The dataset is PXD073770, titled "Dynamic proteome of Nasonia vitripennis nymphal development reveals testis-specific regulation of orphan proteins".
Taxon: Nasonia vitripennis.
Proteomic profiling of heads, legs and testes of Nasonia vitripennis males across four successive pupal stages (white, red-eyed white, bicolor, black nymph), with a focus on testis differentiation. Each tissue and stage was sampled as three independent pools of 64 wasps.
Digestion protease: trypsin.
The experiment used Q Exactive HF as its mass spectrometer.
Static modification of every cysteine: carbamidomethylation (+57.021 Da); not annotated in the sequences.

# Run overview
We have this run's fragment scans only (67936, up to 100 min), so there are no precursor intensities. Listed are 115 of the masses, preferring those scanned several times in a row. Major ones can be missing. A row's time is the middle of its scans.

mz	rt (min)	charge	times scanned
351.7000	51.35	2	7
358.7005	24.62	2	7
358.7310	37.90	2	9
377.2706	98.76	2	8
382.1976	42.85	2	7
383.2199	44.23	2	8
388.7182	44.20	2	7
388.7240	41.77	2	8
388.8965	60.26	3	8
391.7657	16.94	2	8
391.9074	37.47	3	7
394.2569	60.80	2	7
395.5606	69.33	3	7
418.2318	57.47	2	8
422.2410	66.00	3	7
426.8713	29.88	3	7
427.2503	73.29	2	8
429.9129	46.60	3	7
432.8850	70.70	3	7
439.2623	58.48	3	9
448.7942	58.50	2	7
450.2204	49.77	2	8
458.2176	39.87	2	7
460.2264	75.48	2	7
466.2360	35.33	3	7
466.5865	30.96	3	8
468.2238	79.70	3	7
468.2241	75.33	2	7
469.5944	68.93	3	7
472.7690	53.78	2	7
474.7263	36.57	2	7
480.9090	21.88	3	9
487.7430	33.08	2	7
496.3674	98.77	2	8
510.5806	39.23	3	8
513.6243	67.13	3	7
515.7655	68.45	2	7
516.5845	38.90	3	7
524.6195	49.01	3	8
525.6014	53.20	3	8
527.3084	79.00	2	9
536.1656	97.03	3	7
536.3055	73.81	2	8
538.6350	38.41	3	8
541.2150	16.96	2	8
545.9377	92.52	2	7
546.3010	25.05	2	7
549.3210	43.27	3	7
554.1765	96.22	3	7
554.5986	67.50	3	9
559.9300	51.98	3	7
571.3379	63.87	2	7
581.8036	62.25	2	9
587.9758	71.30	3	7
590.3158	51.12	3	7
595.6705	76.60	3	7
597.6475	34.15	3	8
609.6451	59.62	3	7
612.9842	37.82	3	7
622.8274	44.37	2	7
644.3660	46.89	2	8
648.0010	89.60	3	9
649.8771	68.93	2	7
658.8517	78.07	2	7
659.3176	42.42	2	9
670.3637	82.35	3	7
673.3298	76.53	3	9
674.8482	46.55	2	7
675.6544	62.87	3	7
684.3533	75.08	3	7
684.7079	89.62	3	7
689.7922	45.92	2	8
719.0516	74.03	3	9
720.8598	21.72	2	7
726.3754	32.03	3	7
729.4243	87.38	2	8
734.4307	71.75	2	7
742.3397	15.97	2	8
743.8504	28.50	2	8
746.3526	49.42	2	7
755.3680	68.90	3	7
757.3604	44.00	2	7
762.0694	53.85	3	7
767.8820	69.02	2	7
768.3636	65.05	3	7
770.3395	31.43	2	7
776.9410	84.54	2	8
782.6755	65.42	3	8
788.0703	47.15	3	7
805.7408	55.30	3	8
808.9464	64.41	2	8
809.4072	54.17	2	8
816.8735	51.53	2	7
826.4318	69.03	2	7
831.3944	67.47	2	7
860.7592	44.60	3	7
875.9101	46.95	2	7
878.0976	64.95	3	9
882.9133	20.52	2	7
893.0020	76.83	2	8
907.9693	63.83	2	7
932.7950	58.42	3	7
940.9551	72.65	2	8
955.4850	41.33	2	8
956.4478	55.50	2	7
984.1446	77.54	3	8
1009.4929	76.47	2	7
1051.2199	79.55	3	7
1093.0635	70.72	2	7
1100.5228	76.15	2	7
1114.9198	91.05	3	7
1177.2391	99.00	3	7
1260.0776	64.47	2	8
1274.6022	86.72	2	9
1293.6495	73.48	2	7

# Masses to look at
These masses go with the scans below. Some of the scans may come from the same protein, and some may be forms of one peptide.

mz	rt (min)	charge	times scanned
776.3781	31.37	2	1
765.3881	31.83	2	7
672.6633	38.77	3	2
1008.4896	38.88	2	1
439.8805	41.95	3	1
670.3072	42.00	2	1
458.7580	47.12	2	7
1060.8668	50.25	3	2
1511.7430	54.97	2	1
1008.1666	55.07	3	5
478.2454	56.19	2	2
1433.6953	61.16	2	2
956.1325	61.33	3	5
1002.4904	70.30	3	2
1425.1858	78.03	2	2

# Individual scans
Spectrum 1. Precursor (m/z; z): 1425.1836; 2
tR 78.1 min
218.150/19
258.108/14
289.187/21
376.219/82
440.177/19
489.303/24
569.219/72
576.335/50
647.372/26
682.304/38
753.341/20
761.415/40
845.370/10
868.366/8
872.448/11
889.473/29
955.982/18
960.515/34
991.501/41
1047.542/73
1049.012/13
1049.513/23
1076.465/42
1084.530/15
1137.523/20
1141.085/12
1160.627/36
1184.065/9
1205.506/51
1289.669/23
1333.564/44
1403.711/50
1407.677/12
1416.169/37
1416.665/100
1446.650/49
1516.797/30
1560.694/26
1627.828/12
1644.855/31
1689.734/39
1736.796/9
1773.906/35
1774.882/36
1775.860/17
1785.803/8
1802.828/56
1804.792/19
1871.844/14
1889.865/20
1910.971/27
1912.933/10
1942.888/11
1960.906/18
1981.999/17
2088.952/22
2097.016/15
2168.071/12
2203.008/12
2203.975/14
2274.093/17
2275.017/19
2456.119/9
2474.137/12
Peak assignments: 218.150 (y2); 258.108 (int(EQ)); 289.187 (y3); 376.219 (y4); 440.177 (b4); 489.303 (y5); 569.219 (b5); 576.335 (y6); 647.372 (y7); 682.304 (b6); 753.341 (b7); 761.415 (y8); 845.370 (b15++); 868.366 (b8); 872.448 (y9-NH3); 889.473 (y9); 955.982 (y18++); 960.515 (y10); 991.501 (y19++); 1047.542 (y11); 1049.012 (y20++); 1049.513 (y20++ 13C); 1076.465 (b10); 1084.530 (y21++); 1137.523 (b21++); 1160.627 (y12); 1205.506 (b11); 1289.669 (y13); 1333.564 (b12); 1403.711 (y14); 1416.169 (p-H2O++); 1416.665 (p-NH3++); 1446.650 (b13); 1516.797 (y15); 1560.694 (b14); 1627.828 (y16-NH3); 1644.855 (y16); 1689.734 (b15); 1773.906 (y17); 1785.803 (b16-NH3); 1802.828 (b16); 1871.844 (b17-H2O); 1889.865 (b17); 1910.971 (y18); 1942.888 (b18-H2O); 1981.999 (y19); 2088.952 (b19); 2097.016 (y20); 2168.071 (y21); 2456.119 (b23-H2O); 2474.137 (b23)
Peptide call: [Gln->pyro-Glu]-QAEQELADAHEQLNELSAQNASISAAK
Estimated probability: 99%
Source protein: Myosin heavy chain, muscle (A0A7M7QTN5)

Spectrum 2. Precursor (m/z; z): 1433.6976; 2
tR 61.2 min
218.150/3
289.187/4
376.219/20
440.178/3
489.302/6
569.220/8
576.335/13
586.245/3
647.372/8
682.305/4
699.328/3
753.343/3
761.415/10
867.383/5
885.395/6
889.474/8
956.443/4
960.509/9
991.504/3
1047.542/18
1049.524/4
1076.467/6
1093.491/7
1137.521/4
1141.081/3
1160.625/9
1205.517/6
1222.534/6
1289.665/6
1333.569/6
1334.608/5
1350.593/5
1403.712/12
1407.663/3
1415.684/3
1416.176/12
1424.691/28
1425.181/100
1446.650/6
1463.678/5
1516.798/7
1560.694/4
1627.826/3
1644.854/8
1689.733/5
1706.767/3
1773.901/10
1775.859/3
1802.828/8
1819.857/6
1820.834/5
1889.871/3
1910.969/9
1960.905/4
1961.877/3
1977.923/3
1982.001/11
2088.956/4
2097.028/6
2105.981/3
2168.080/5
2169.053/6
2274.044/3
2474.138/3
Compared with scan 1, this peptide measures about 17.03 Da heavier. Recurring here: that scan's y15, y16, y17, y18, y19, y19++, y20 and y21. Moved by the same mass: scan 1's b5 to 586.245, b6 to 699.328, b8 to 885.395, b10 to 1093.491, b11 to 1222.534.
Peak assignments: 218.150 (y2); 289.187 (y3); 376.219 (y4); 440.178 (b4-NH3); 489.302 (y5); 569.220 (b5-NH3); 576.335 (y6); 586.245 (b5); 647.372 (y7); 682.305 (b6-NH3); 699.328 (b6); 753.343 (b7-NH3); 761.415 (y8); 867.383 (b8-H2O); 885.395 (b8); 889.474 (y9); 956.443 (b9); 960.509 (y10); 991.504 (y19++); 1047.542 (y11); 1076.467 (b10-NH3); 1093.491 (b10); 1137.521 (b21-NH3++); 1141.081 (y22++); 1160.625 (y12); 1205.517 (b11-NH3); 1222.534 (b11); 1289.665 (y13); 1333.569 (b12-NH3); 1350.593 (b12); 1403.712 (y14); 1424.691 (p-H2O++); 1425.181 (p-NH3++); 1446.650 (b13-NH3); 1463.678 (b13); 1516.798 (y15); 1560.694 (b14-NH3); 1627.826 (y16-NH3); 1644.854 (y16); 1689.733 (b15-NH3); 1706.767 (b15); 1773.901 (y17); 1802.828 (b16-NH3); 1819.857 (b16); 1889.871 (b17-NH3); 1910.969 (y18); 1960.905 (b18-NH3); 1977.923 (b18); 1982.001 (y19); 2088.956 (b19-NH3); 2097.028 (y20); 2105.981 (b19); 2168.080 (y21); 2274.044 (b21-NH3); 2474.138 (b23-NH3)
Peptide call: QAEQELADAHEQLNELSAQNASISAAK
Estimated probability: 99%
Source protein: Myosin heavy chain, muscle (A0A7M7QTN5)

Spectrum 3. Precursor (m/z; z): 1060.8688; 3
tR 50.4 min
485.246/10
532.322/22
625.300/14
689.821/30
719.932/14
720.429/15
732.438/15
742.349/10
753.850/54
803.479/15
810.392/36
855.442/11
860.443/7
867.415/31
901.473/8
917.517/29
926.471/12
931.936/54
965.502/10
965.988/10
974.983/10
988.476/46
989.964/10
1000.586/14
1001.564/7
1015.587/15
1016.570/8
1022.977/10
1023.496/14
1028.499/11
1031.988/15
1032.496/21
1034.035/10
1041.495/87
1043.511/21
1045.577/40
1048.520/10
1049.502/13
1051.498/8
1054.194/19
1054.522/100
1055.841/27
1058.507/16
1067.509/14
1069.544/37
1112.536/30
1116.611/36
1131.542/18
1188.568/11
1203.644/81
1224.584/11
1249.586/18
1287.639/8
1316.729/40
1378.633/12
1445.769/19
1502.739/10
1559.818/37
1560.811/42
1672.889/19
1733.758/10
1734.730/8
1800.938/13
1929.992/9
Peak assignments: 485.246 (b4); 532.322 (y5); 625.300 (b11++); 689.821 (b12++); 732.438 (y7); 742.349 (b6); 753.850 (b13++); 803.479 (y8); 810.392 (b14++); 867.415 (b15++); 917.517 (y9); 926.471 (b8); 931.936 (b16++); 965.502 (y18++); 988.476 (b17++); 1023.496 (b9-H2O); 1031.988 (b18++); 1032.496 (b18++ 13C); 1034.035 (y19++); 1041.495 (b9); 1045.577 (y10); 1054.194 (p-H2O+++); 1054.522 (p-NH3+++); 1058.507 (b19-H2O++); 1067.509 (b19++); 1069.544 (y20++); 1112.536 (b10); 1116.611 (y11); 1131.542 (b20++); 1188.568 (b21++); 1203.644 (y12); 1249.586 (b11); 1316.729 (y13); 1378.633 (b12); 1445.769 (y14); 1502.739 (b28++); 1559.818 (y15); 1560.811 (y15 13C); 1672.889 (y16); 1929.992 (y18)
Peptide call: RQAEQELADAHEQLNELSAQNASISAAKR isolated at M+2
Estimated probability: 99%
Source protein: Myosin heavy chain, muscle (A0A7M7QTN5)

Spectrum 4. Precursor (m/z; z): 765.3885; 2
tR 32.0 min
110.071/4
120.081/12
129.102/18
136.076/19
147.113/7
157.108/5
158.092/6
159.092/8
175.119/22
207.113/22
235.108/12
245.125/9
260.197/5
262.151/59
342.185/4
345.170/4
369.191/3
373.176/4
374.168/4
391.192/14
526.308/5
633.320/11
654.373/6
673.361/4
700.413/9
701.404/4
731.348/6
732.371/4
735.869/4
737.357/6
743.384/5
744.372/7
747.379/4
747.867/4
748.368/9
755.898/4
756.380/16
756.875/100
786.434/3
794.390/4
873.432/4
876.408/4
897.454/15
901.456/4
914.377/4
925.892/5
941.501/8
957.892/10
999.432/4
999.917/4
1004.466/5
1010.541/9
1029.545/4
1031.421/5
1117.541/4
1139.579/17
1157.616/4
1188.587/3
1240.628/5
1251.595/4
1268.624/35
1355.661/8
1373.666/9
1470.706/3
Peak assignments: 157.108 (y1-H2O); 158.092 (y1-NH3); 175.119 (y1); 245.125 (y2-NH3); 262.151 (y2); 342.185 (b3); 374.168 (y3-NH3); 391.192 (y3); 526.308 (b5); 633.320 (y5); 654.373 (b6); 756.380 (p-H2O++); 756.875 (p-NH3++); 876.408 (y7); 897.454 (b8); 1004.466 (y8); 1010.541 (b9); 1117.541 (y9); 1139.579 (b10); 1188.587 (y10); 1240.628 (a11); 1251.595 (b11-NH3); 1268.624 (b11); 1355.661 (b12); 1373.666 (y12)
Peptide call: RANALQNELEESR
Estimated probability: 99%
Source protein: Myosin heavy chain, muscle (A0A7M7QTN5)

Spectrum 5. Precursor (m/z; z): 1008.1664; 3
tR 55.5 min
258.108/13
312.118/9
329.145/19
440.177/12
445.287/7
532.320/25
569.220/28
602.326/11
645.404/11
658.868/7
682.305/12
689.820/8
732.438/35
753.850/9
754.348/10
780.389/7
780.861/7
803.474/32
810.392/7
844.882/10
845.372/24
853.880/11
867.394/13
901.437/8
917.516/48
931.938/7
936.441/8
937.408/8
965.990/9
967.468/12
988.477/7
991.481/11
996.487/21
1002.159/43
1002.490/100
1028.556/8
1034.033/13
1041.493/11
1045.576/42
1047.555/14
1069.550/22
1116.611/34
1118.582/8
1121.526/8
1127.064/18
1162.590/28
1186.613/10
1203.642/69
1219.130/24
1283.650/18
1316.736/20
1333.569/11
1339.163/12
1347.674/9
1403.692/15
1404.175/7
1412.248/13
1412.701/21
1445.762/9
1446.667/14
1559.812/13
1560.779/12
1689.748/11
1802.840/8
Relative to scan 2, this peptide measures about 156.10 Da heavier. Shifted by that mass: scan 2's y3 to 445.287 (y4 here), y4 to 532.320 (y5 here), y5 to 645.404 (y6 here), y6 to 732.438 (y7 here), y7 to 803.474 (y8 here).
Peak assignments: 258.108 (int(EQ)); 312.118 (b3-NH3); 329.145 (b3); 440.177 (b4-NH3); 445.287 (y4); 532.320 (y5); 569.220 (b5-NH3); 602.326 (y12++); 645.404 (y6); 658.868 (y13++); 682.305 (b6-NH3); 732.438 (y7); 803.474 (y8); 844.882 (b15-H2O++); 845.372 (b15-NH3++); 853.880 (b15++); 917.516 (y9); 1002.159 (p-H2O+++); 1002.490 (p-NH3+++); 1028.556 (y10-NH3); 1034.033 (y19++); 1045.576 (y10); 1069.550 (y20++); 1116.611 (y11); 1127.064 (y21++); 1162.590 (y22++); 1186.613 (y12-NH3); 1203.642 (y12); 1219.130 (y23++); 1283.650 (y24++); 1316.736 (y13); 1333.569 (b12-NH3); 1339.163 (y25-NH3++); 1347.674 (y25++); 1403.692 (y26-NH3++); 1445.762 (y14); 1559.812 (y15); 1689.748 (b15-NH3)
Peptide call: QAEQELADAHEQLNELSAQNASISAAKR
Estimated probability: 99%
Source protein: Myosin heavy chain, muscle (A0A7M7QTN5)

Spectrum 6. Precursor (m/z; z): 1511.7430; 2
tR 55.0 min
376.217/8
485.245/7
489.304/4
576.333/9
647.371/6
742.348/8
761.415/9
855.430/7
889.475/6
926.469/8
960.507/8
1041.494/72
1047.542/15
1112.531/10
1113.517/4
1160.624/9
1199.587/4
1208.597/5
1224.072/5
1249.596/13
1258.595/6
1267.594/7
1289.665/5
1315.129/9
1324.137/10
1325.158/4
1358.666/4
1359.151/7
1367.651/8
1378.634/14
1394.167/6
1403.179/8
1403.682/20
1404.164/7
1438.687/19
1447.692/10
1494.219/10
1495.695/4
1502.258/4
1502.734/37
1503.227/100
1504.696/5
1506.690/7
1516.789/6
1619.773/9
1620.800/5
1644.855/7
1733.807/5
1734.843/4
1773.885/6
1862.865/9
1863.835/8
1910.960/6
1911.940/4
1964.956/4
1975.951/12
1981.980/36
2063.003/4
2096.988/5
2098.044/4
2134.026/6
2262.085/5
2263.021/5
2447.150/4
Against scan 2, this peptide measures about 156.09 Da heavier. The peaks in common include that scan's y11, y12, y13, y15, y16, y17, y18 and y19. Moved by the same mass: scan 2's b5 to 742.348 (b6 here), b6 to 855.430 (b7 here), b8 to 1041.494 (b9 here), b9 to 1112.531 (b10 here), b10 to 1249.596 (b11 here).
Peak assignments: 376.217 (y4); 485.245 (b4); 489.304 (y5); 576.333 (y6); 647.371 (y7); 742.348 (b6); 761.415 (y8); 855.430 (b7); 889.475 (y9); 926.469 (b8); 960.507 (y10); 1041.494 (b9); 1047.542 (y11); 1112.531 (b10); 1160.624 (y12); 1224.072 (b22++); 1249.596 (b11); 1258.595 (b23-H2O++); 1267.594 (b23++); 1289.665 (y13); 1315.129 (b24-H2O++); 1324.137 (b24++); 1359.151 (b25-NH3++); 1367.651 (b25++); 1378.634 (b12); 1394.167 (b26-H2O++); 1403.179 (b26++); 1403.682 (b26++ 13C); 1438.687 (b27++); 1502.734 (p-H2O++); 1503.227 (p-NH3++); 1506.690 (b13); 1516.789 (y15); 1619.773 (b14); 1644.855 (y16); 1733.807 (b15); 1773.885 (y17); 1862.865 (b16); 1910.960 (y18); 1964.956 (y19-NH3); 1975.951 (b17); 1981.980 (y19); 2134.026 (b19); 2262.085 (b20); 2447.150 (b22)
Peptide call: RQAEQELADAHEQLNELSAQNASISAAK
Estimated probability: 99%
Source protein: Myosin heavy chain, muscle (A0A7M7QTN5)

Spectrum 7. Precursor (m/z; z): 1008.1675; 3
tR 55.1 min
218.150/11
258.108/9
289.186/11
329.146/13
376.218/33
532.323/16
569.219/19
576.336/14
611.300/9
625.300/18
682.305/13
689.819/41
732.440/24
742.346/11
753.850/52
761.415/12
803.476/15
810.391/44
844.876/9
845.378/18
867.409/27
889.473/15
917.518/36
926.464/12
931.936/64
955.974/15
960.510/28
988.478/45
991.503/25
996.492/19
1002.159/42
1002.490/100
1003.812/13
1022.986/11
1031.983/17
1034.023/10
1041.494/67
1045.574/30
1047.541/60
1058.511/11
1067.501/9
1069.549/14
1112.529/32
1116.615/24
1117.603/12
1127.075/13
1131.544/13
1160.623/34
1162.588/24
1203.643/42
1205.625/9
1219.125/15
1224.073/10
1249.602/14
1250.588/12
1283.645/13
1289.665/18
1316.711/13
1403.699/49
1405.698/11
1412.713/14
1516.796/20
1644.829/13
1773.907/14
The same neutral mass as scan 6, in a different charge state and at about the same time. Shared peaks include scan 6's y9, y10, y11, y12, y13, y15, y16 and y17.
Peak assignments: 218.150 (y2); 258.108 (int(EQ)); 289.186 (y3); 329.146 (int(QAE)); 376.218 (y4); 576.336 (y6); 625.300 (b11++); 689.819 (b12++); 742.346 (b6); 753.850 (b13++); 761.415 (y8); 810.391 (b14++); 867.409 (b15++); 889.473 (y9); 926.464 (b8); 931.936 (b16++); 955.974 (y18++); 960.510 (y10); 988.478 (b17++); 991.503 (y19++); 1002.159 (p-H2O+++); 1002.490 (p-NH3+++); 1022.986 (b18-H2O++); 1031.983 (b18++); 1041.494 (b9); 1047.541 (y11); 1058.511 (b19-H2O++); 1067.501 (b19++); 1112.529 (b10); 1131.544 (b20++); 1160.623 (y12); 1224.073 (b22++); 1249.602 (b11); 1289.665 (y13); 1403.699 (y14); 1516.796 (y15); 1644.829 (y16); 1773.907 (y17)
Peptide call: RQAEQELADAHEQLNELSAQNASISAAK
Estimated probability: 99%
Source protein: Myosin heavy chain, muscle (A0A7M7QTN5)

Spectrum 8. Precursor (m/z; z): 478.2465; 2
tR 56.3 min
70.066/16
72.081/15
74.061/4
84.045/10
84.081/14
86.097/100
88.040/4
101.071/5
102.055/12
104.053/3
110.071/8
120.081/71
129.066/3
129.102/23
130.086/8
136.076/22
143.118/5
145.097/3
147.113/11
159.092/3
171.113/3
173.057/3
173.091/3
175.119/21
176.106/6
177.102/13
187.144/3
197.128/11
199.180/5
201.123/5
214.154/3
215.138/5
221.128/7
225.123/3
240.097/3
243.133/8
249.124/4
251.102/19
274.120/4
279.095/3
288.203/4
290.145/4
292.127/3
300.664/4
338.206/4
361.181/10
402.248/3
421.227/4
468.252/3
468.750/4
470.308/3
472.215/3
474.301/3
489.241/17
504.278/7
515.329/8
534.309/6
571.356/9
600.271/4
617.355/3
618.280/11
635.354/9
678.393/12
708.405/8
Peak assignments: 84.045 (a1); 86.097 (immonium L/I); 88.040 (immonium D); 101.071 (immonium Q); 102.055 (immonium E); 175.119 (y1); 197.128 (a2); 225.123 (b2); 290.145 (y2); 338.206 (b3); 361.181 (y3); 472.215 (y4-NH3); 489.241 (y4); 600.271 (y5-H2O); 618.280 (y5)
Peptide call: [Gln->pyro-Glu]-QLLEQADR
Estimated probability: 99%
Source protein: Myosin heavy chain, muscle (A0A7M7QTN5)

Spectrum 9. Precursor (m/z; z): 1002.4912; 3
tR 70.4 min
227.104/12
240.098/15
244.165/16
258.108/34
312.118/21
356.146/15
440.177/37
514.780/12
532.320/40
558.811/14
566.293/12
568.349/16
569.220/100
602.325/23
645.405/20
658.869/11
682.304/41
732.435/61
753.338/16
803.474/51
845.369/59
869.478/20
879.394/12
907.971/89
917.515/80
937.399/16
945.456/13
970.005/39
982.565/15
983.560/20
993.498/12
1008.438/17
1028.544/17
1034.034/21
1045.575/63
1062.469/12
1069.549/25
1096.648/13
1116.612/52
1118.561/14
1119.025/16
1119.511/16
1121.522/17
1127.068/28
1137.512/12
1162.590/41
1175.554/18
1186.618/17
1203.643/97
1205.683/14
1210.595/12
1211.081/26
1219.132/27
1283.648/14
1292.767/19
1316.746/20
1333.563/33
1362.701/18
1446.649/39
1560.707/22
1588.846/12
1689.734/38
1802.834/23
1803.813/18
Compared with scan 5, this peptide measures about 17.03 Da lighter. Recurring here: that scan's y12++, y13++, y19++, y20++, y21++, y22++, y23++ and y24++. Moved by the same mass, divided by the ion's charge: scan 5's b3 to 312.118, b15++ to 845.369.
Peak assignments: 240.098 (int(EQ-H2O)); 258.108 (int(EQ)); 312.118 (b3); 440.177 (b4); 514.780 (y10-NH3++); 532.320 (y5); 558.811 (y11++); 569.220 (b5); 602.325 (y12++); 645.405 (y6); 658.869 (y13++); 682.304 (b6); 732.435 (y7); 753.338 (b7); 803.474 (y8); 845.369 (b15++); 917.515 (y9); 1028.544 (y10-NH3); 1034.034 (y19++); 1045.575 (y10); 1069.549 (y20++); 1116.612 (y11); 1118.561 (y21-NH3++); 1127.068 (y21++); 1137.512 (b21++); 1162.590 (y22++); 1186.618 (y12-NH3); 1203.643 (y12); 1219.132 (y23++); 1283.648 (y24++); 1333.563 (b12); 1446.649 (b13); 1560.707 (b14); 1689.734 (b15); 1802.834 (b16)
Peptide call: [Gln->pyro-Glu]-QAEQELADAHEQLNELSAQNASISAAKR
Estimated probability: 99%
Source protein: Myosin heavy chain, muscle (A0A7M7QTN5)

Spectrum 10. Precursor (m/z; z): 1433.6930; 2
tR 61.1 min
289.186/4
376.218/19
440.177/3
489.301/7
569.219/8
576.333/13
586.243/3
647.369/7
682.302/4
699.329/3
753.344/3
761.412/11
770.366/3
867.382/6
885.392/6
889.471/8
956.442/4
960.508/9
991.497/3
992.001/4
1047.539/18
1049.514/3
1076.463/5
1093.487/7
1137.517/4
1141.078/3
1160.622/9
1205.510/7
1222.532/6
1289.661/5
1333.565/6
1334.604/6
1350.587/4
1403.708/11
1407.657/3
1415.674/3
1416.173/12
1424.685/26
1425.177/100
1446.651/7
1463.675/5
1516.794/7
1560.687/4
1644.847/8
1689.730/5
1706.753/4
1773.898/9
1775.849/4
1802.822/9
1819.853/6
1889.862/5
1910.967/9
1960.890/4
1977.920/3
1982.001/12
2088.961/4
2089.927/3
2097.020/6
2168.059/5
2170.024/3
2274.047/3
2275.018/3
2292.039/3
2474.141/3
The same precursor as scan 2 and at about the same time. Shared peaks include that scan's y16, y17, y18, y19, y19++, y20, y21 and y22++.
Peak assignments: 289.186 (y3); 376.218 (y4); 440.177 (b4-NH3); 489.301 (y5); 569.219 (b5-NH3); 576.333 (y6); 586.243 (b5); 647.369 (y7); 682.302 (b6-NH3); 699.329 (b6); 753.344 (b7-NH3); 761.412 (y8); 770.366 (b7); 867.382 (b8-H2O); 885.392 (b8); 889.471 (y9); 960.508 (y10); 991.497 (y19++); 992.001 (y19++ 13C); 1047.539 (y11); 1076.463 (b10-NH3); 1093.487 (b10); 1137.517 (b21-NH3++); 1141.078 (y22++); 1160.622 (y12); 1205.510 (b11-NH3); 1222.532 (b11); 1289.661 (y13); 1333.565 (b12-NH3); 1350.587 (b12); 1403.708 (y14); 1424.685 (p-H2O++); 1425.177 (p-NH3++); 1446.651 (b13-NH3); 1463.675 (b13); 1516.794 (y15); 1560.687 (b14-NH3); 1644.847 (y16); 1689.730 (b15-NH3); 1706.753 (b15); 1773.898 (y17); 1802.822 (b16-NH3); 1819.853 (b16); 1889.862 (b17-NH3); 1910.967 (y18); 1960.890 (b18-NH3); 1977.920 (b18); 1982.001 (y19); 2097.020 (y20); 2168.059 (y21); 2474.141 (b23-NH3)
Peptide call: QAEQELADAHEQLNELSAQNASISAAK
Estimated probability: 99%
Source protein: Myosin heavy chain, muscle (A0A7M7QTN5)

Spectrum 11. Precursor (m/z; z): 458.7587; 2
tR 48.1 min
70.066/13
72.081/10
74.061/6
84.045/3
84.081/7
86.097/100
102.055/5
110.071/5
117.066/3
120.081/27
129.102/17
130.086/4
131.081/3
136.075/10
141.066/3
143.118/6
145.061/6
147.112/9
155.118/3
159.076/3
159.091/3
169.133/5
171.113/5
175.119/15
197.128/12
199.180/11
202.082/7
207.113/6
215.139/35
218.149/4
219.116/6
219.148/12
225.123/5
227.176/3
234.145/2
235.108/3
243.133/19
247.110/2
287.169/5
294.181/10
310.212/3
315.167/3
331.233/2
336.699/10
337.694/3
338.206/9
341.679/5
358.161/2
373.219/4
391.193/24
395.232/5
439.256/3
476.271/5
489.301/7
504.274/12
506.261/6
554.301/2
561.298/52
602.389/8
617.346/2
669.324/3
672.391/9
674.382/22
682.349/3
Peak assignments: 84.045 (immonium E-H2O); 86.097 (immonium L/I); 102.055 (a1); 143.118 (int(LG-CO)); 171.113 (int(LG)); 175.119 (y1); 199.180 (int(LL-CO)); 215.139 (a2); 225.123 (b2-H2O); 227.176 (int(LL)); 243.133 (b2); 337.694 (y6++); 338.206 (b3-H2O); 391.193 (y3); 395.232 (b4-H2O); 504.274 (y4); 561.298 (y5); 674.382 (y6)
Peptide call: ELLGISER
Estimated probability: 99%
Source protein: Myosin heavy chain, muscle (A0A7M7QTN5)

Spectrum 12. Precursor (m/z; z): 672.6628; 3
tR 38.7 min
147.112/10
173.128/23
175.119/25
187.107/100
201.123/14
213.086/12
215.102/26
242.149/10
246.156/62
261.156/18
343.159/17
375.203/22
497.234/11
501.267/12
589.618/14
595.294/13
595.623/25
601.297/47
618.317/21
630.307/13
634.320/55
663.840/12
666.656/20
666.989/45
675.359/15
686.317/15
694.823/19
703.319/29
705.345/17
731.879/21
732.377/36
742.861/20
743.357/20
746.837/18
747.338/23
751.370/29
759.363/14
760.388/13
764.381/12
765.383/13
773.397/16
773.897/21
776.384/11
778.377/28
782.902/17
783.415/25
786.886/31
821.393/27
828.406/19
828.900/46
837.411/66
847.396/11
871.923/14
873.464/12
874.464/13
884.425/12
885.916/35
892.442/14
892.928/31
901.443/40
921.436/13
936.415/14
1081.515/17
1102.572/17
Peak assignments: 175.119 (y1); 187.107 (a2); 215.102 (b2); 246.156 (y2); 343.159 (b3); 497.234 (b5-H2O); 501.267 (y8++); 601.297 (y15+++); 630.307 (y10++); 634.320 (y16+++); 666.656 (p-H2O+++); 666.989 (p-NH3+++); 686.317 (y11-NH3++); 694.823 (y11++); 742.861 (y12-NH3++); 743.357 (y12-NH3++ 13C); 751.370 (y12++); 778.377 (y13-NH3++); 786.886 (y13++); 821.393 (b14++); 828.406 (y14-H2O++); 828.900 (y14-NH3++); 837.411 (y14++); 873.464 (y7); 874.464 (y7 13C); 885.916 (b15++); 892.442 (y15-H2O++); 892.928 (y15-NH3++); 901.443 (y15++); 921.436 (b16++)
Peptide call: DVQTALEEEQRARDEAR
Estimated probability: 99%
Source protein: Myosin heavy chain, muscle (A0A7M7QTN5)

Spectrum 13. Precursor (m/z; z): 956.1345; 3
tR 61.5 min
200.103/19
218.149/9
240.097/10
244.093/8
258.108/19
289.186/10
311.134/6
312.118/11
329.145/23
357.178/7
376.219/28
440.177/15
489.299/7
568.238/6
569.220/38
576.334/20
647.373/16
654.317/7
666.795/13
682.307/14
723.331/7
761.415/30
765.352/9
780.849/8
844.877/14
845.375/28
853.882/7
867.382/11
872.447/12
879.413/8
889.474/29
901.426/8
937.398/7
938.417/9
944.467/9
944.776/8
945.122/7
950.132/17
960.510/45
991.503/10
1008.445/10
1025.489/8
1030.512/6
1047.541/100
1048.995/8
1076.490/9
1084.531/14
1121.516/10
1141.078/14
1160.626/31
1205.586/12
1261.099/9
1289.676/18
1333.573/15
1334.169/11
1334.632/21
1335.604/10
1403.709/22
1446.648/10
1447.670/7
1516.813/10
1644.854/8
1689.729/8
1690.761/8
The same neutral mass as scan 2, in a different charge state and at about the same time. Recurring here: that scan's y11, y12, y13, y14, y15, y16, y19++ and y22++.
Peak assignments: 200.103 (b2); 218.149 (y2); 240.097 (int(EQ-H2O)); 244.093 (int(NE)); 258.108 (int(EQ)); 289.186 (y3); 311.134 (b3-H2O); 312.118 (b3-NH3); 329.145 (b3); 357.178 (int(LNE)); 376.219 (y4); 440.177 (b4-NH3); 489.299 (y5); 568.238 (b5-H2O); 569.220 (b5-NH3); 576.334 (y6); 647.373 (y7); 666.795 (b12-H2O++); 682.307 (b6-NH3); 723.331 (b13-H2O++); 761.415 (y8); 780.849 (b14-NH3++); 844.877 (b15-H2O++); 845.375 (b15-NH3++); 853.882 (b15++); 867.382 (b8-H2O); 872.447 (y9-NH3); 889.474 (y9); 901.426 (b16-H2O++); 938.417 (b9-H2O); 950.132 (p-H2O+++); 960.510 (y10); 991.503 (y19++); 1030.512 (y11-NH3); 1047.541 (y11); 1084.531 (y21++); 1141.078 (y22++); 1160.626 (y12); 1205.586 (y23++); 1261.099 (y24-NH3++); 1289.676 (y13); 1333.573 (b12-NH3); 1403.709 (y14); 1446.648 (b13-NH3); 1516.813 (y15); 1644.854 (y16); 1689.729 (b15-NH3)
Peptide call: QAEQELADAHEQLNELSAQNASISAAK
Estimated probability: 99%
Source protein: Myosin heavy chain, muscle (A0A7M7QTN5)

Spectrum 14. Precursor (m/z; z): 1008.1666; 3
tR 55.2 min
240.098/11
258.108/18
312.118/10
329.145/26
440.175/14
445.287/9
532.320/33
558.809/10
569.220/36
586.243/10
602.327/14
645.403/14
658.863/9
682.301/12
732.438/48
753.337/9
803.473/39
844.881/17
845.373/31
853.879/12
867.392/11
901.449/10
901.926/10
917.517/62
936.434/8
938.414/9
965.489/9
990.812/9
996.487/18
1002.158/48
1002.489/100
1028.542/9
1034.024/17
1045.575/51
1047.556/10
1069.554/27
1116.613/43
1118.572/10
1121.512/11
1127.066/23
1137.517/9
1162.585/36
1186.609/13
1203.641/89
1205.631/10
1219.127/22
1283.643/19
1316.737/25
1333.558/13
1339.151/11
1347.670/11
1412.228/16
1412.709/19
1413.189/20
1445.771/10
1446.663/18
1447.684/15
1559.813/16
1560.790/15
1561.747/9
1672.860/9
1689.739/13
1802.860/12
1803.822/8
The same precursor as scan 5 and at about the same time. Recurring here: scan 5's y15, y19++, y20++, y21++, y22++, y23++, y24++ and y25++.
Peak assignments: 240.098 (int(EQ-H2O)); 258.108 (int(EQ)); 312.118 (b3-NH3); 329.145 (b3); 440.175 (b4-NH3); 445.287 (y4); 532.320 (y5); 558.809 (y11++); 569.220 (b5-NH3); 586.243 (b5); 602.327 (y12++); 645.403 (y6); 658.863 (y13++); 682.301 (b6-NH3); 732.438 (y7); 753.337 (b7-NH3); 803.473 (y8); 844.881 (b15-H2O++); 845.373 (b15-NH3++); 853.879 (b15++); 867.392 (b8-H2O); 917.517 (y9); 938.414 (b9-H2O); 1002.158 (p-H2O+++); 1002.489 (p-NH3+++); 1028.542 (y10-NH3); 1034.024 (y19++); 1045.575 (y10); 1069.554 (y20++); 1116.613 (y11); 1127.066 (y21++); 1137.517 (b21-NH3++); 1162.585 (y22++); 1186.609 (y12-NH3); 1203.641 (y12); 1219.127 (y23++); 1283.643 (y24++); 1316.737 (y13); 1333.558 (b12-NH3); 1339.151 (y25-NH3++); 1347.670 (y25++); 1445.771 (y14); 1446.663 (b13-NH3); 1559.813 (y15); 1689.739 (b15-NH3)
Peptide call: QAEQELADAHEQLNELSAQNASISAAKR
Estimated probability: 98%
Source protein: Myosin heavy chain, muscle (A0A7M7QTN5)

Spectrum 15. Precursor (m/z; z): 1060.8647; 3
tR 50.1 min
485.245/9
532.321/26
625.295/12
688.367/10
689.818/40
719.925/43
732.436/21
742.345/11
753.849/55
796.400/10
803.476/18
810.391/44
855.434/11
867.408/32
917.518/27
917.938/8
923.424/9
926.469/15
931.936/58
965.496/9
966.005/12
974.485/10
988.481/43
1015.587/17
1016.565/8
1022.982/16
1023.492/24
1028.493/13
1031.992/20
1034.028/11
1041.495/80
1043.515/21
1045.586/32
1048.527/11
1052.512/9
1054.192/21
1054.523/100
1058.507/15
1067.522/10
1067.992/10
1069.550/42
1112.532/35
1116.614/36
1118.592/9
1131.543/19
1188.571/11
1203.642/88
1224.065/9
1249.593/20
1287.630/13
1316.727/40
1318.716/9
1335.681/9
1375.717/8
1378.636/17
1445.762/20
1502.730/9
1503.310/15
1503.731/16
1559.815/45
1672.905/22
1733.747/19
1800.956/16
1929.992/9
Peak assignments: 485.245 (b4); 532.321 (y5); 625.295 (b11++); 689.818 (b12++); 732.436 (y7); 742.345 (b6); 753.849 (b13++); 803.476 (y8); 810.391 (b14++); 855.434 (b7); 867.408 (b15++); 917.518 (y9); 923.424 (b16-NH3++); 926.469 (b8); 931.936 (b16++); 965.496 (y18++); 966.005 (y18++ 13C); 988.481 (b17++); 1022.982 (b18-H2O++); 1023.492 (b9-H2O); 1031.992 (b18++); 1034.028 (y19++); 1041.495 (b9); 1045.586 (y10); 1054.192 (p-H2O+++); 1054.523 (p-NH3+++); 1058.507 (b19-H2O++); 1067.522 (b19++); 1069.550 (y20++); 1112.532 (b10); 1116.614 (y11); 1131.543 (b20++); 1188.571 (b21++); 1203.642 (y12); 1224.065 (b22++); 1249.593 (b11); 1316.727 (y13); 1378.636 (b12); 1445.762 (y14); 1502.730 (b28++); 1559.815 (y15); 1672.905 (y16); 1800.956 (y17); 1929.992 (y18)
Peptide call: RQAEQELADAHEQLNELSAQNASISAAKR isolated at M+2
Estimated probability: 99%
Source protein: Myosin heavy chain, muscle (A0A7M7QTN5)

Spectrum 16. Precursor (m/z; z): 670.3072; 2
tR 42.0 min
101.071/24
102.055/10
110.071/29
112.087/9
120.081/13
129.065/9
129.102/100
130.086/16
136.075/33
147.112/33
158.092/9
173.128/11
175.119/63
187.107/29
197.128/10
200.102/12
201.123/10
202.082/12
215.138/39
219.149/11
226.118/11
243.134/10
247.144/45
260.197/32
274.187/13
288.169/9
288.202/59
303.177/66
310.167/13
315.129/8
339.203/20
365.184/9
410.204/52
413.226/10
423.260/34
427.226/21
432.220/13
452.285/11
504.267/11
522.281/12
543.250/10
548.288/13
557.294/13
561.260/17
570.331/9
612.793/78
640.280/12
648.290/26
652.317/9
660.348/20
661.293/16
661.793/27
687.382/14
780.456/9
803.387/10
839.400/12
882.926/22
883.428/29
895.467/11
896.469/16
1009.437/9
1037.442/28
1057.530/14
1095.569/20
Peak assignments: 101.071 (immonium Q); 102.055 (immonium E); 112.087 (immonium R-NH3); 158.092 (y1-NH3); 175.119 (y1); 303.177 (y2); 432.220 (y3); 543.250 (y4-H2O); 561.260 (y4); 661.793 (p-NH3++); 803.387 (y6); 1009.437 (a9); 1037.442 (b9)
Peptide call: DVQTALEEEQR, carrying a sodium ion in place of a proton (+21.982 Da) at an undetermined site
Estimated probability: 90%
Source protein: Myosin heavy chain, muscle (A0A7M7QTN5)

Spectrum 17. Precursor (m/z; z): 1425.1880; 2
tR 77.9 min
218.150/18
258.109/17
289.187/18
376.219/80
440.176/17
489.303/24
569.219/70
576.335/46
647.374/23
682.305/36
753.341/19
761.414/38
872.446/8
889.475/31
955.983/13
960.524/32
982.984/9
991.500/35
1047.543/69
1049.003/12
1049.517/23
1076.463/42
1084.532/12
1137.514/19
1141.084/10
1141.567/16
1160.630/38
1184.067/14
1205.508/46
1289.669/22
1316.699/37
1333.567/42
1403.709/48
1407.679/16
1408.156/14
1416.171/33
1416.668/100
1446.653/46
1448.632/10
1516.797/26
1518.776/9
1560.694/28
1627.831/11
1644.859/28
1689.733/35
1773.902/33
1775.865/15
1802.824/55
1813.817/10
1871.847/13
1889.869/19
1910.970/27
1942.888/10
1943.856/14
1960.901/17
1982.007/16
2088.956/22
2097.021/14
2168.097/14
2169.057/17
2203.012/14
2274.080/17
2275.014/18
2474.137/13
Same precursor as scan 1 and at about the same time. Recurring here: scan 1's y17, y18, y18++, y19, y19++, y20, y20++ and y21++.
Peak assignments: 218.150 (y2); 258.109 (int(EQ)); 289.187 (y3); 376.219 (y4); 440.176 (b4); 489.303 (y5); 569.219 (b5); 576.335 (y6); 647.374 (y7); 682.305 (b6); 753.341 (b7); 761.414 (y8); 872.446 (y9-NH3); 889.475 (y9); 955.983 (y18++); 982.984 (y19-NH3++); 991.500 (y19++); 1047.543 (y11); 1049.003 (y20++); 1076.463 (b10); 1084.532 (y21++); 1137.514 (b21++); 1141.084 (y22++); 1160.630 (y12); 1205.508 (b11); 1289.669 (y13); 1333.567 (b12); 1403.709 (y14); 1416.171 (p-H2O++); 1416.668 (p-NH3++); 1446.653 (b13); 1516.797 (y15); 1560.694 (b14); 1627.831 (y16-NH3); 1644.859 (y16); 1689.733 (b15); 1773.902 (y17); 1802.824 (b16); 1871.847 (b17-H2O); 1889.869 (b17); 1910.970 (y18); 1942.888 (b18-H2O); 1943.856 (b18-NH3); 1960.901 (b18); 1982.007 (y19); 2088.956 (b19); 2097.021 (y20); 2203.012 (b20); 2474.137 (b23)
Peptide call: [Gln->pyro-Glu]-QAEQELADAHEQLNELSAQNASISAAK
Estimated probability: 99%
Source protein: Myosin heavy chain, muscle (A0A7M7QTN5)

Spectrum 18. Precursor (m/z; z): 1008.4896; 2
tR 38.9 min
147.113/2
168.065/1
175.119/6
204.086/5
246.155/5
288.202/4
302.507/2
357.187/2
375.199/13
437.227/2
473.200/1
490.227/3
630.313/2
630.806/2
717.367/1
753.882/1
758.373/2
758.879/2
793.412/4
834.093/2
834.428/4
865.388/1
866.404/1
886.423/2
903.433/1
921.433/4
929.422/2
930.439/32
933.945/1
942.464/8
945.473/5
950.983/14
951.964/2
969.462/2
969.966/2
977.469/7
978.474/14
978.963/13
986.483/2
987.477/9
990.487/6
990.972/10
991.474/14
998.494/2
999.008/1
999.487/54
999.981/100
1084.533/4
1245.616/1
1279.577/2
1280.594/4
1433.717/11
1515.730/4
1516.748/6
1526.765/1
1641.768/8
The same neutral mass as scan 12, at another charge and at about the same time. Recurring here: that scan's b16++, y1, y2 and y10++.
Peak assignments: 175.119 (y1); 246.155 (y2); 357.187 (y3-H2O); 375.199 (y3); 473.200 (y4-NH3); 490.227 (y4); 630.313 (y10++); 717.367 (y6); 886.423 (b8); 921.433 (b16++); 942.464 (y16-NH3++); 950.983 (y16++); 999.487 (p-H2O++); 999.981 (p-NH3++); 1526.765 (b13); 1641.768 (b14)
Peptide call: DVQTALEEEQRARDEAR
Estimated probability: 99%
Source protein: Myosin heavy chain, muscle (A0A7M7QTN5)

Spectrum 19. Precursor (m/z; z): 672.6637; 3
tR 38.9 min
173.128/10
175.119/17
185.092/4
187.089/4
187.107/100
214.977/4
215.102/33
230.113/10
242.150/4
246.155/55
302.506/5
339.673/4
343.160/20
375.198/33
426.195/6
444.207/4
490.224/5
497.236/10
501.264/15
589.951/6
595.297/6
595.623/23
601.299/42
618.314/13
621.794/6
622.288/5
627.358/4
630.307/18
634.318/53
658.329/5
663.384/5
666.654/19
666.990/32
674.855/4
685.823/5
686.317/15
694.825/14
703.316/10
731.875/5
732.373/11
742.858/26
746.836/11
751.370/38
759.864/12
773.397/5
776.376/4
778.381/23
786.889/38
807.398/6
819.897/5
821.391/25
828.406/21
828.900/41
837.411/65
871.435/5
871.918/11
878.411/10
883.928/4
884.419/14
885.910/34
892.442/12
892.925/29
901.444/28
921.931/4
Same precursor as scan 12 and at about the same time. The peaks in common include scan 12's y10++, y11++, y12++, y13++, y14++, y15++, y15+++ and y16+++.
Peak assignments: 175.119 (y1); 187.107 (a2); 215.102 (b2); 230.113 (int(QT)); 246.155 (y2); 343.160 (b3); 375.198 (y3); 426.195 (b4-H2O); 444.207 (b4); 490.224 (y4); 497.236 (b5-H2O); 501.264 (y8++); 601.299 (y15+++); 621.794 (y10-NH3++); 630.307 (y10++); 634.318 (y16+++); 666.654 (p-H2O+++); 666.990 (p-NH3+++); 685.823 (b12++); 686.317 (y11-NH3++); 694.825 (y11++); 742.858 (y12-NH3++); 751.370 (y12++); 778.381 (y13-NH3++); 786.889 (y13++); 821.391 (b14++); 828.406 (y14-H2O++); 828.900 (y14-NH3++); 837.411 (y14++); 885.910 (b15++); 892.442 (y15-H2O++); 892.925 (y15-NH3++); 901.444 (y15++)
Peptide call: DVQTALEEEQRARDEAR
Estimated probability: 99%
Source protein: Myosin heavy chain, muscle (A0A7M7QTN5)

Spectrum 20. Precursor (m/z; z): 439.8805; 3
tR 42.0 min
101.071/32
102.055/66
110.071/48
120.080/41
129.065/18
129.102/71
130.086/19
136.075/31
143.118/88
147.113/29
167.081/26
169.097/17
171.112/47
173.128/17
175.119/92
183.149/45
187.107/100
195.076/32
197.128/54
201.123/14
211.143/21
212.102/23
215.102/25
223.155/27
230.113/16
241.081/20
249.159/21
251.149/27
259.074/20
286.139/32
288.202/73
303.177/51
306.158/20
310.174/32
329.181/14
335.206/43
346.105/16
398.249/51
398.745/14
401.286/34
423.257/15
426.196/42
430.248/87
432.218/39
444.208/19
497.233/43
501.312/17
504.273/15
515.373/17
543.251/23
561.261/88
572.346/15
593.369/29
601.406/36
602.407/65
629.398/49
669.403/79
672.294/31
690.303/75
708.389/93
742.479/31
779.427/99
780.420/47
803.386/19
Compared with scan 16, this peptide measures about 21.98 Da lighter. Shared peaks include that scan's y1, y2, y3, y4 and y6.
Peak assignments: 101.071 (immonium Q); 102.055 (immonium E); 175.119 (y1); 187.107 (a2); 215.102 (b2); 303.177 (y2); 329.181 (int(VQT)); 426.196 (b4-H2O); 432.218 (y3); 444.208 (b4); 497.233 (b5-H2O); 543.251 (y4-H2O); 561.261 (y4); 672.294 (y5-H2O); 690.303 (y5); 803.386 (y6)
Peptide call: DVQTALEEEQR
Estimated probability: 99%
Source protein: Myosin heavy chain, muscle (A0A7M7QTN5)
Looks chimeric with: VADGLLYK [z=2] - 147.113 (y1); 171.112 (b2); 286.139 (b3); 310.174 (y2); 423.257 (y3); 708.389 (y6); 779.427 (y7)

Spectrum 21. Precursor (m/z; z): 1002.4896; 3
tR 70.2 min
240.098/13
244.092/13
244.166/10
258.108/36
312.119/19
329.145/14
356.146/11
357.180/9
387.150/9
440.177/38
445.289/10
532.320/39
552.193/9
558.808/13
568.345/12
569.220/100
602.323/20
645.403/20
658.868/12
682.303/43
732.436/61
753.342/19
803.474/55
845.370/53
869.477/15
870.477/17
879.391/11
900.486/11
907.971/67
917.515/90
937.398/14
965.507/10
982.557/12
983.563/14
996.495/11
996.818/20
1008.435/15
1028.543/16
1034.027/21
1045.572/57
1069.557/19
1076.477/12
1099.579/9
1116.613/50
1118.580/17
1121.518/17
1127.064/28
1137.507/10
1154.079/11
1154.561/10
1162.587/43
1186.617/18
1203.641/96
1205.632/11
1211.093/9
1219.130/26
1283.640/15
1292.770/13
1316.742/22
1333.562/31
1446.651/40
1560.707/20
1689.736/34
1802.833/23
Same precursor as scan 9 and at about the same time. Shared peaks include scan 9's y12++, y13++, y19++, y20++, y21++, y22++, y23++ and y24++.
Peak assignments: 240.098 (int(EQ-H2O)); 244.092 (int(NE)); 258.108 (int(EQ)); 312.119 (b3); 329.145 (int(AEQ)); 357.180 (int(LNE)); 387.150 (int(EQE)); 440.177 (b4); 445.289 (y4); 532.320 (y5); 552.193 (b5-NH3); 558.808 (y11++); 569.220 (b5); 602.323 (y12++); 645.403 (y6); 658.868 (y13++); 682.303 (b6); 732.436 (y7); 753.342 (b7); 803.474 (y8); 845.370 (b15++); 900.486 (y9-NH3); 917.515 (y9); 965.507 (y18++); 996.495 (p-H2O+++); 996.818 (p-NH3+++); 1028.543 (y10-NH3); 1034.027 (y19++); 1045.572 (y10); 1069.557 (y20++); 1076.477 (b10); 1099.579 (y11-NH3); 1116.613 (y11); 1127.064 (y21++); 1137.507 (b21++); 1154.079 (y22-NH3++); 1162.587 (y22++); 1186.617 (y12-NH3); 1203.641 (y12); 1219.130 (y23++); 1283.640 (y24++); 1316.742 (y13); 1333.562 (b12); 1446.651 (b13); 1560.707 (b14); 1689.736 (b15); 1802.833 (b16)
Peptide call: [Gln->pyro-Glu]-QAEQELADAHEQLNELSAQNASISAAKR
Estimated probability: 99%
Source protein: Myosin heavy chain, muscle (A0A7M7QTN5)

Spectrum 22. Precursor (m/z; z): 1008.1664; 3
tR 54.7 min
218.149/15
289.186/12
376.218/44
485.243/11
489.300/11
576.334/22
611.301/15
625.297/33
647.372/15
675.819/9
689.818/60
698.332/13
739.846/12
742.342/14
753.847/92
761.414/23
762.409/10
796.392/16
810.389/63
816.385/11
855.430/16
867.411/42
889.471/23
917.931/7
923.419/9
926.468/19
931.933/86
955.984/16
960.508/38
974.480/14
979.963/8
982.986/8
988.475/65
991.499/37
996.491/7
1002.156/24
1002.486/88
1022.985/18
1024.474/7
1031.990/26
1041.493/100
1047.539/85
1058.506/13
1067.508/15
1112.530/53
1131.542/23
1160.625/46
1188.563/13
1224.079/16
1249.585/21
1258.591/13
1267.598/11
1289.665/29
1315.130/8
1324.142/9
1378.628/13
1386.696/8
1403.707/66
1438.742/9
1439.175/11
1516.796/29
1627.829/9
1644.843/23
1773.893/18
Same precursor as scan 7 and at about the same time. Shared peaks include scan 7's y12, y13, y14, y15, y16, y17, y18++ and y19++.
Peak assignments: 218.149 (y2); 289.186 (y3); 376.218 (y4); 485.243 (b4); 489.300 (y5); 576.334 (y6); 625.297 (b11++); 647.372 (y7); 689.818 (b12++); 742.342 (b6); 753.847 (b13++); 761.414 (y8); 810.389 (b14++); 855.430 (b7); 867.411 (b15++); 889.471 (y9); 923.419 (b16-NH3++); 926.468 (b8); 931.933 (b16++); 955.984 (y18++); 960.508 (y10); 979.963 (b17-NH3++); 982.986 (y19-NH3++); 988.475 (b17++); 991.499 (y19++); 1002.156 (p-H2O+++); 1002.486 (p-NH3+++); 1022.985 (b18-H2O++); 1024.474 (b9-NH3); 1031.990 (b18++); 1041.493 (b9); 1047.539 (y11); 1058.506 (b19-H2O++); 1067.508 (b19++); 1112.530 (b10); 1131.542 (b20++); 1160.625 (y12); 1188.563 (b21++); 1224.079 (b22++); 1249.585 (b11); 1258.591 (b23-H2O++); 1267.598 (b23++); 1289.665 (y13); 1315.130 (b24-H2O++); 1324.142 (b24++); 1378.628 (b12); 1403.707 (y14); 1516.796 (y15); 1627.829 (y16-NH3); 1644.843 (y16); 1773.893 (y17)
Peptide call: RQAEQELADAHEQLNELSAQNASISAAK
Estimated probability: 99%
Source protein: Myosin heavy chain, muscle (A0A7M7QTN5)

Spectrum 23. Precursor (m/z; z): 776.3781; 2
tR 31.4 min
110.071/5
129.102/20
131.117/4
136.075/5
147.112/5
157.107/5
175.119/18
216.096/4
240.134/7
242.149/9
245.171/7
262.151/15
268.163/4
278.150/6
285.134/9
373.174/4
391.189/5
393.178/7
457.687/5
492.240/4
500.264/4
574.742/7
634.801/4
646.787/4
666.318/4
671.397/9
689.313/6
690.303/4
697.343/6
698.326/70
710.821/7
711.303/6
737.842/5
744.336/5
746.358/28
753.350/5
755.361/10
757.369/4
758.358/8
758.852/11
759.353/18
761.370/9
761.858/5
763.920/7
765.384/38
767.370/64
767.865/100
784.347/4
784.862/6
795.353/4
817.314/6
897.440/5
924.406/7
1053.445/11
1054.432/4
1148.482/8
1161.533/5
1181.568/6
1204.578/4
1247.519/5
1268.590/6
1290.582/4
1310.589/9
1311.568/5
Relative to scan 4, this peptide measures about 21.98 Da heavier. Shared peaks include scan 4's b8, y1, y2 and y3. Shifted by that mass: scan 4's b10 to 1161.533, b11 to 1290.582.
Peak assignments: 157.107 (y1-H2O); 175.119 (y1); 242.149 (int(LQ)); 262.151 (y2); 373.174 (y3-H2O); 391.189 (y3); 689.313 (b12++); 698.326 (y12++); 767.370 (p-H2O++); 767.865 (p-NH3++); 784.347 (y6); 897.440 (b8); 1161.533 (b10); 1290.582 (b11)
Peptide call: RANALQNELEESR with a sodium ion in place of a proton (+21.982 Da) (unlocalised)
Estimated probability: 90%
Source protein: Myosin heavy chain, muscle (A0A7M7QTN5)

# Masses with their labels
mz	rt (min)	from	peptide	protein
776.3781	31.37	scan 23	RANALQNELEESR plus a sodium ion in place of a proton (+21.982 Da), site not determined	Myosin heavy chain, muscle (A0A7M7QTN5)
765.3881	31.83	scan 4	RANALQNELEESR	Myosin heavy chain, muscle (A0A7M7QTN5)
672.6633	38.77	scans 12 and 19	DVQTALEEEQRARDEAR	Myosin heavy chain, muscle (A0A7M7QTN5)
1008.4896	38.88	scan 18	DVQTALEEEQRARDEAR	Myosin heavy chain, muscle (A0A7M7QTN5)
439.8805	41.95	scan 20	DVQTALEEEQR	Myosin heavy chain, muscle (A0A7M7QTN5)
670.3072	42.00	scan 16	DVQTALEEEQR and a sodium ion in place of a proton (+21.982 Da), position not fixed by the fragments	Myosin heavy chain, muscle (A0A7M7QTN5)
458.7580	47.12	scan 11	ELLGISER	Myosin heavy chain, muscle (A0A7M7QTN5)
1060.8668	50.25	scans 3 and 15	RQAEQELADAHEQLNELSAQNASISAAKR isolated at M+2	Myosin heavy chain, muscle (A0A7M7QTN5)
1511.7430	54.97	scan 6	RQAEQELADAHEQLNELSAQNASISAAK	Myosin heavy chain, muscle (A0A7M7QTN5)
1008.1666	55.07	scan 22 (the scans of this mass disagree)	RQAEQELADAHEQLNELSAQNASISAAK	Myosin heavy chain, muscle (A0A7M7QTN5)
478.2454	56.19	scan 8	[Gln->pyro-Glu]-QLLEQADR	Myosin heavy chain, muscle (A0A7M7QTN5)
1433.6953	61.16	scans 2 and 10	QAEQELADAHEQLNELSAQNASISAAK	Myosin heavy chain, muscle (A0A7M7QTN5)
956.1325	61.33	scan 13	QAEQELADAHEQLNELSAQNASISAAK	Myosin heavy chain, muscle (A0A7M7QTN5)
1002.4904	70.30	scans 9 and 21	[Gln->pyro-Glu]-QAEQELADAHEQLNELSAQNASISAAKR	Myosin heavy chain, muscle (A0A7M7QTN5)
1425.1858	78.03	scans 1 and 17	[Gln->pyro-Glu]-QAEQELADAHEQLNELSAQNASISAAK	Myosin heavy chain, muscle (A0A7M7QTN5)

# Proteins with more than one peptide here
- Scans 1, 2, 3, 4, 5, 6, 7, 8, 9, 10, 11, 12, 13, 14, 15, 16, 17, 18, 19, 20, 21, 22 and 23: 9 peptides of Myosin heavy chain, muscle (A0A7M7QTN5). These scans cover residues 1654-1699 and 1702-1730 of its 1965 residues.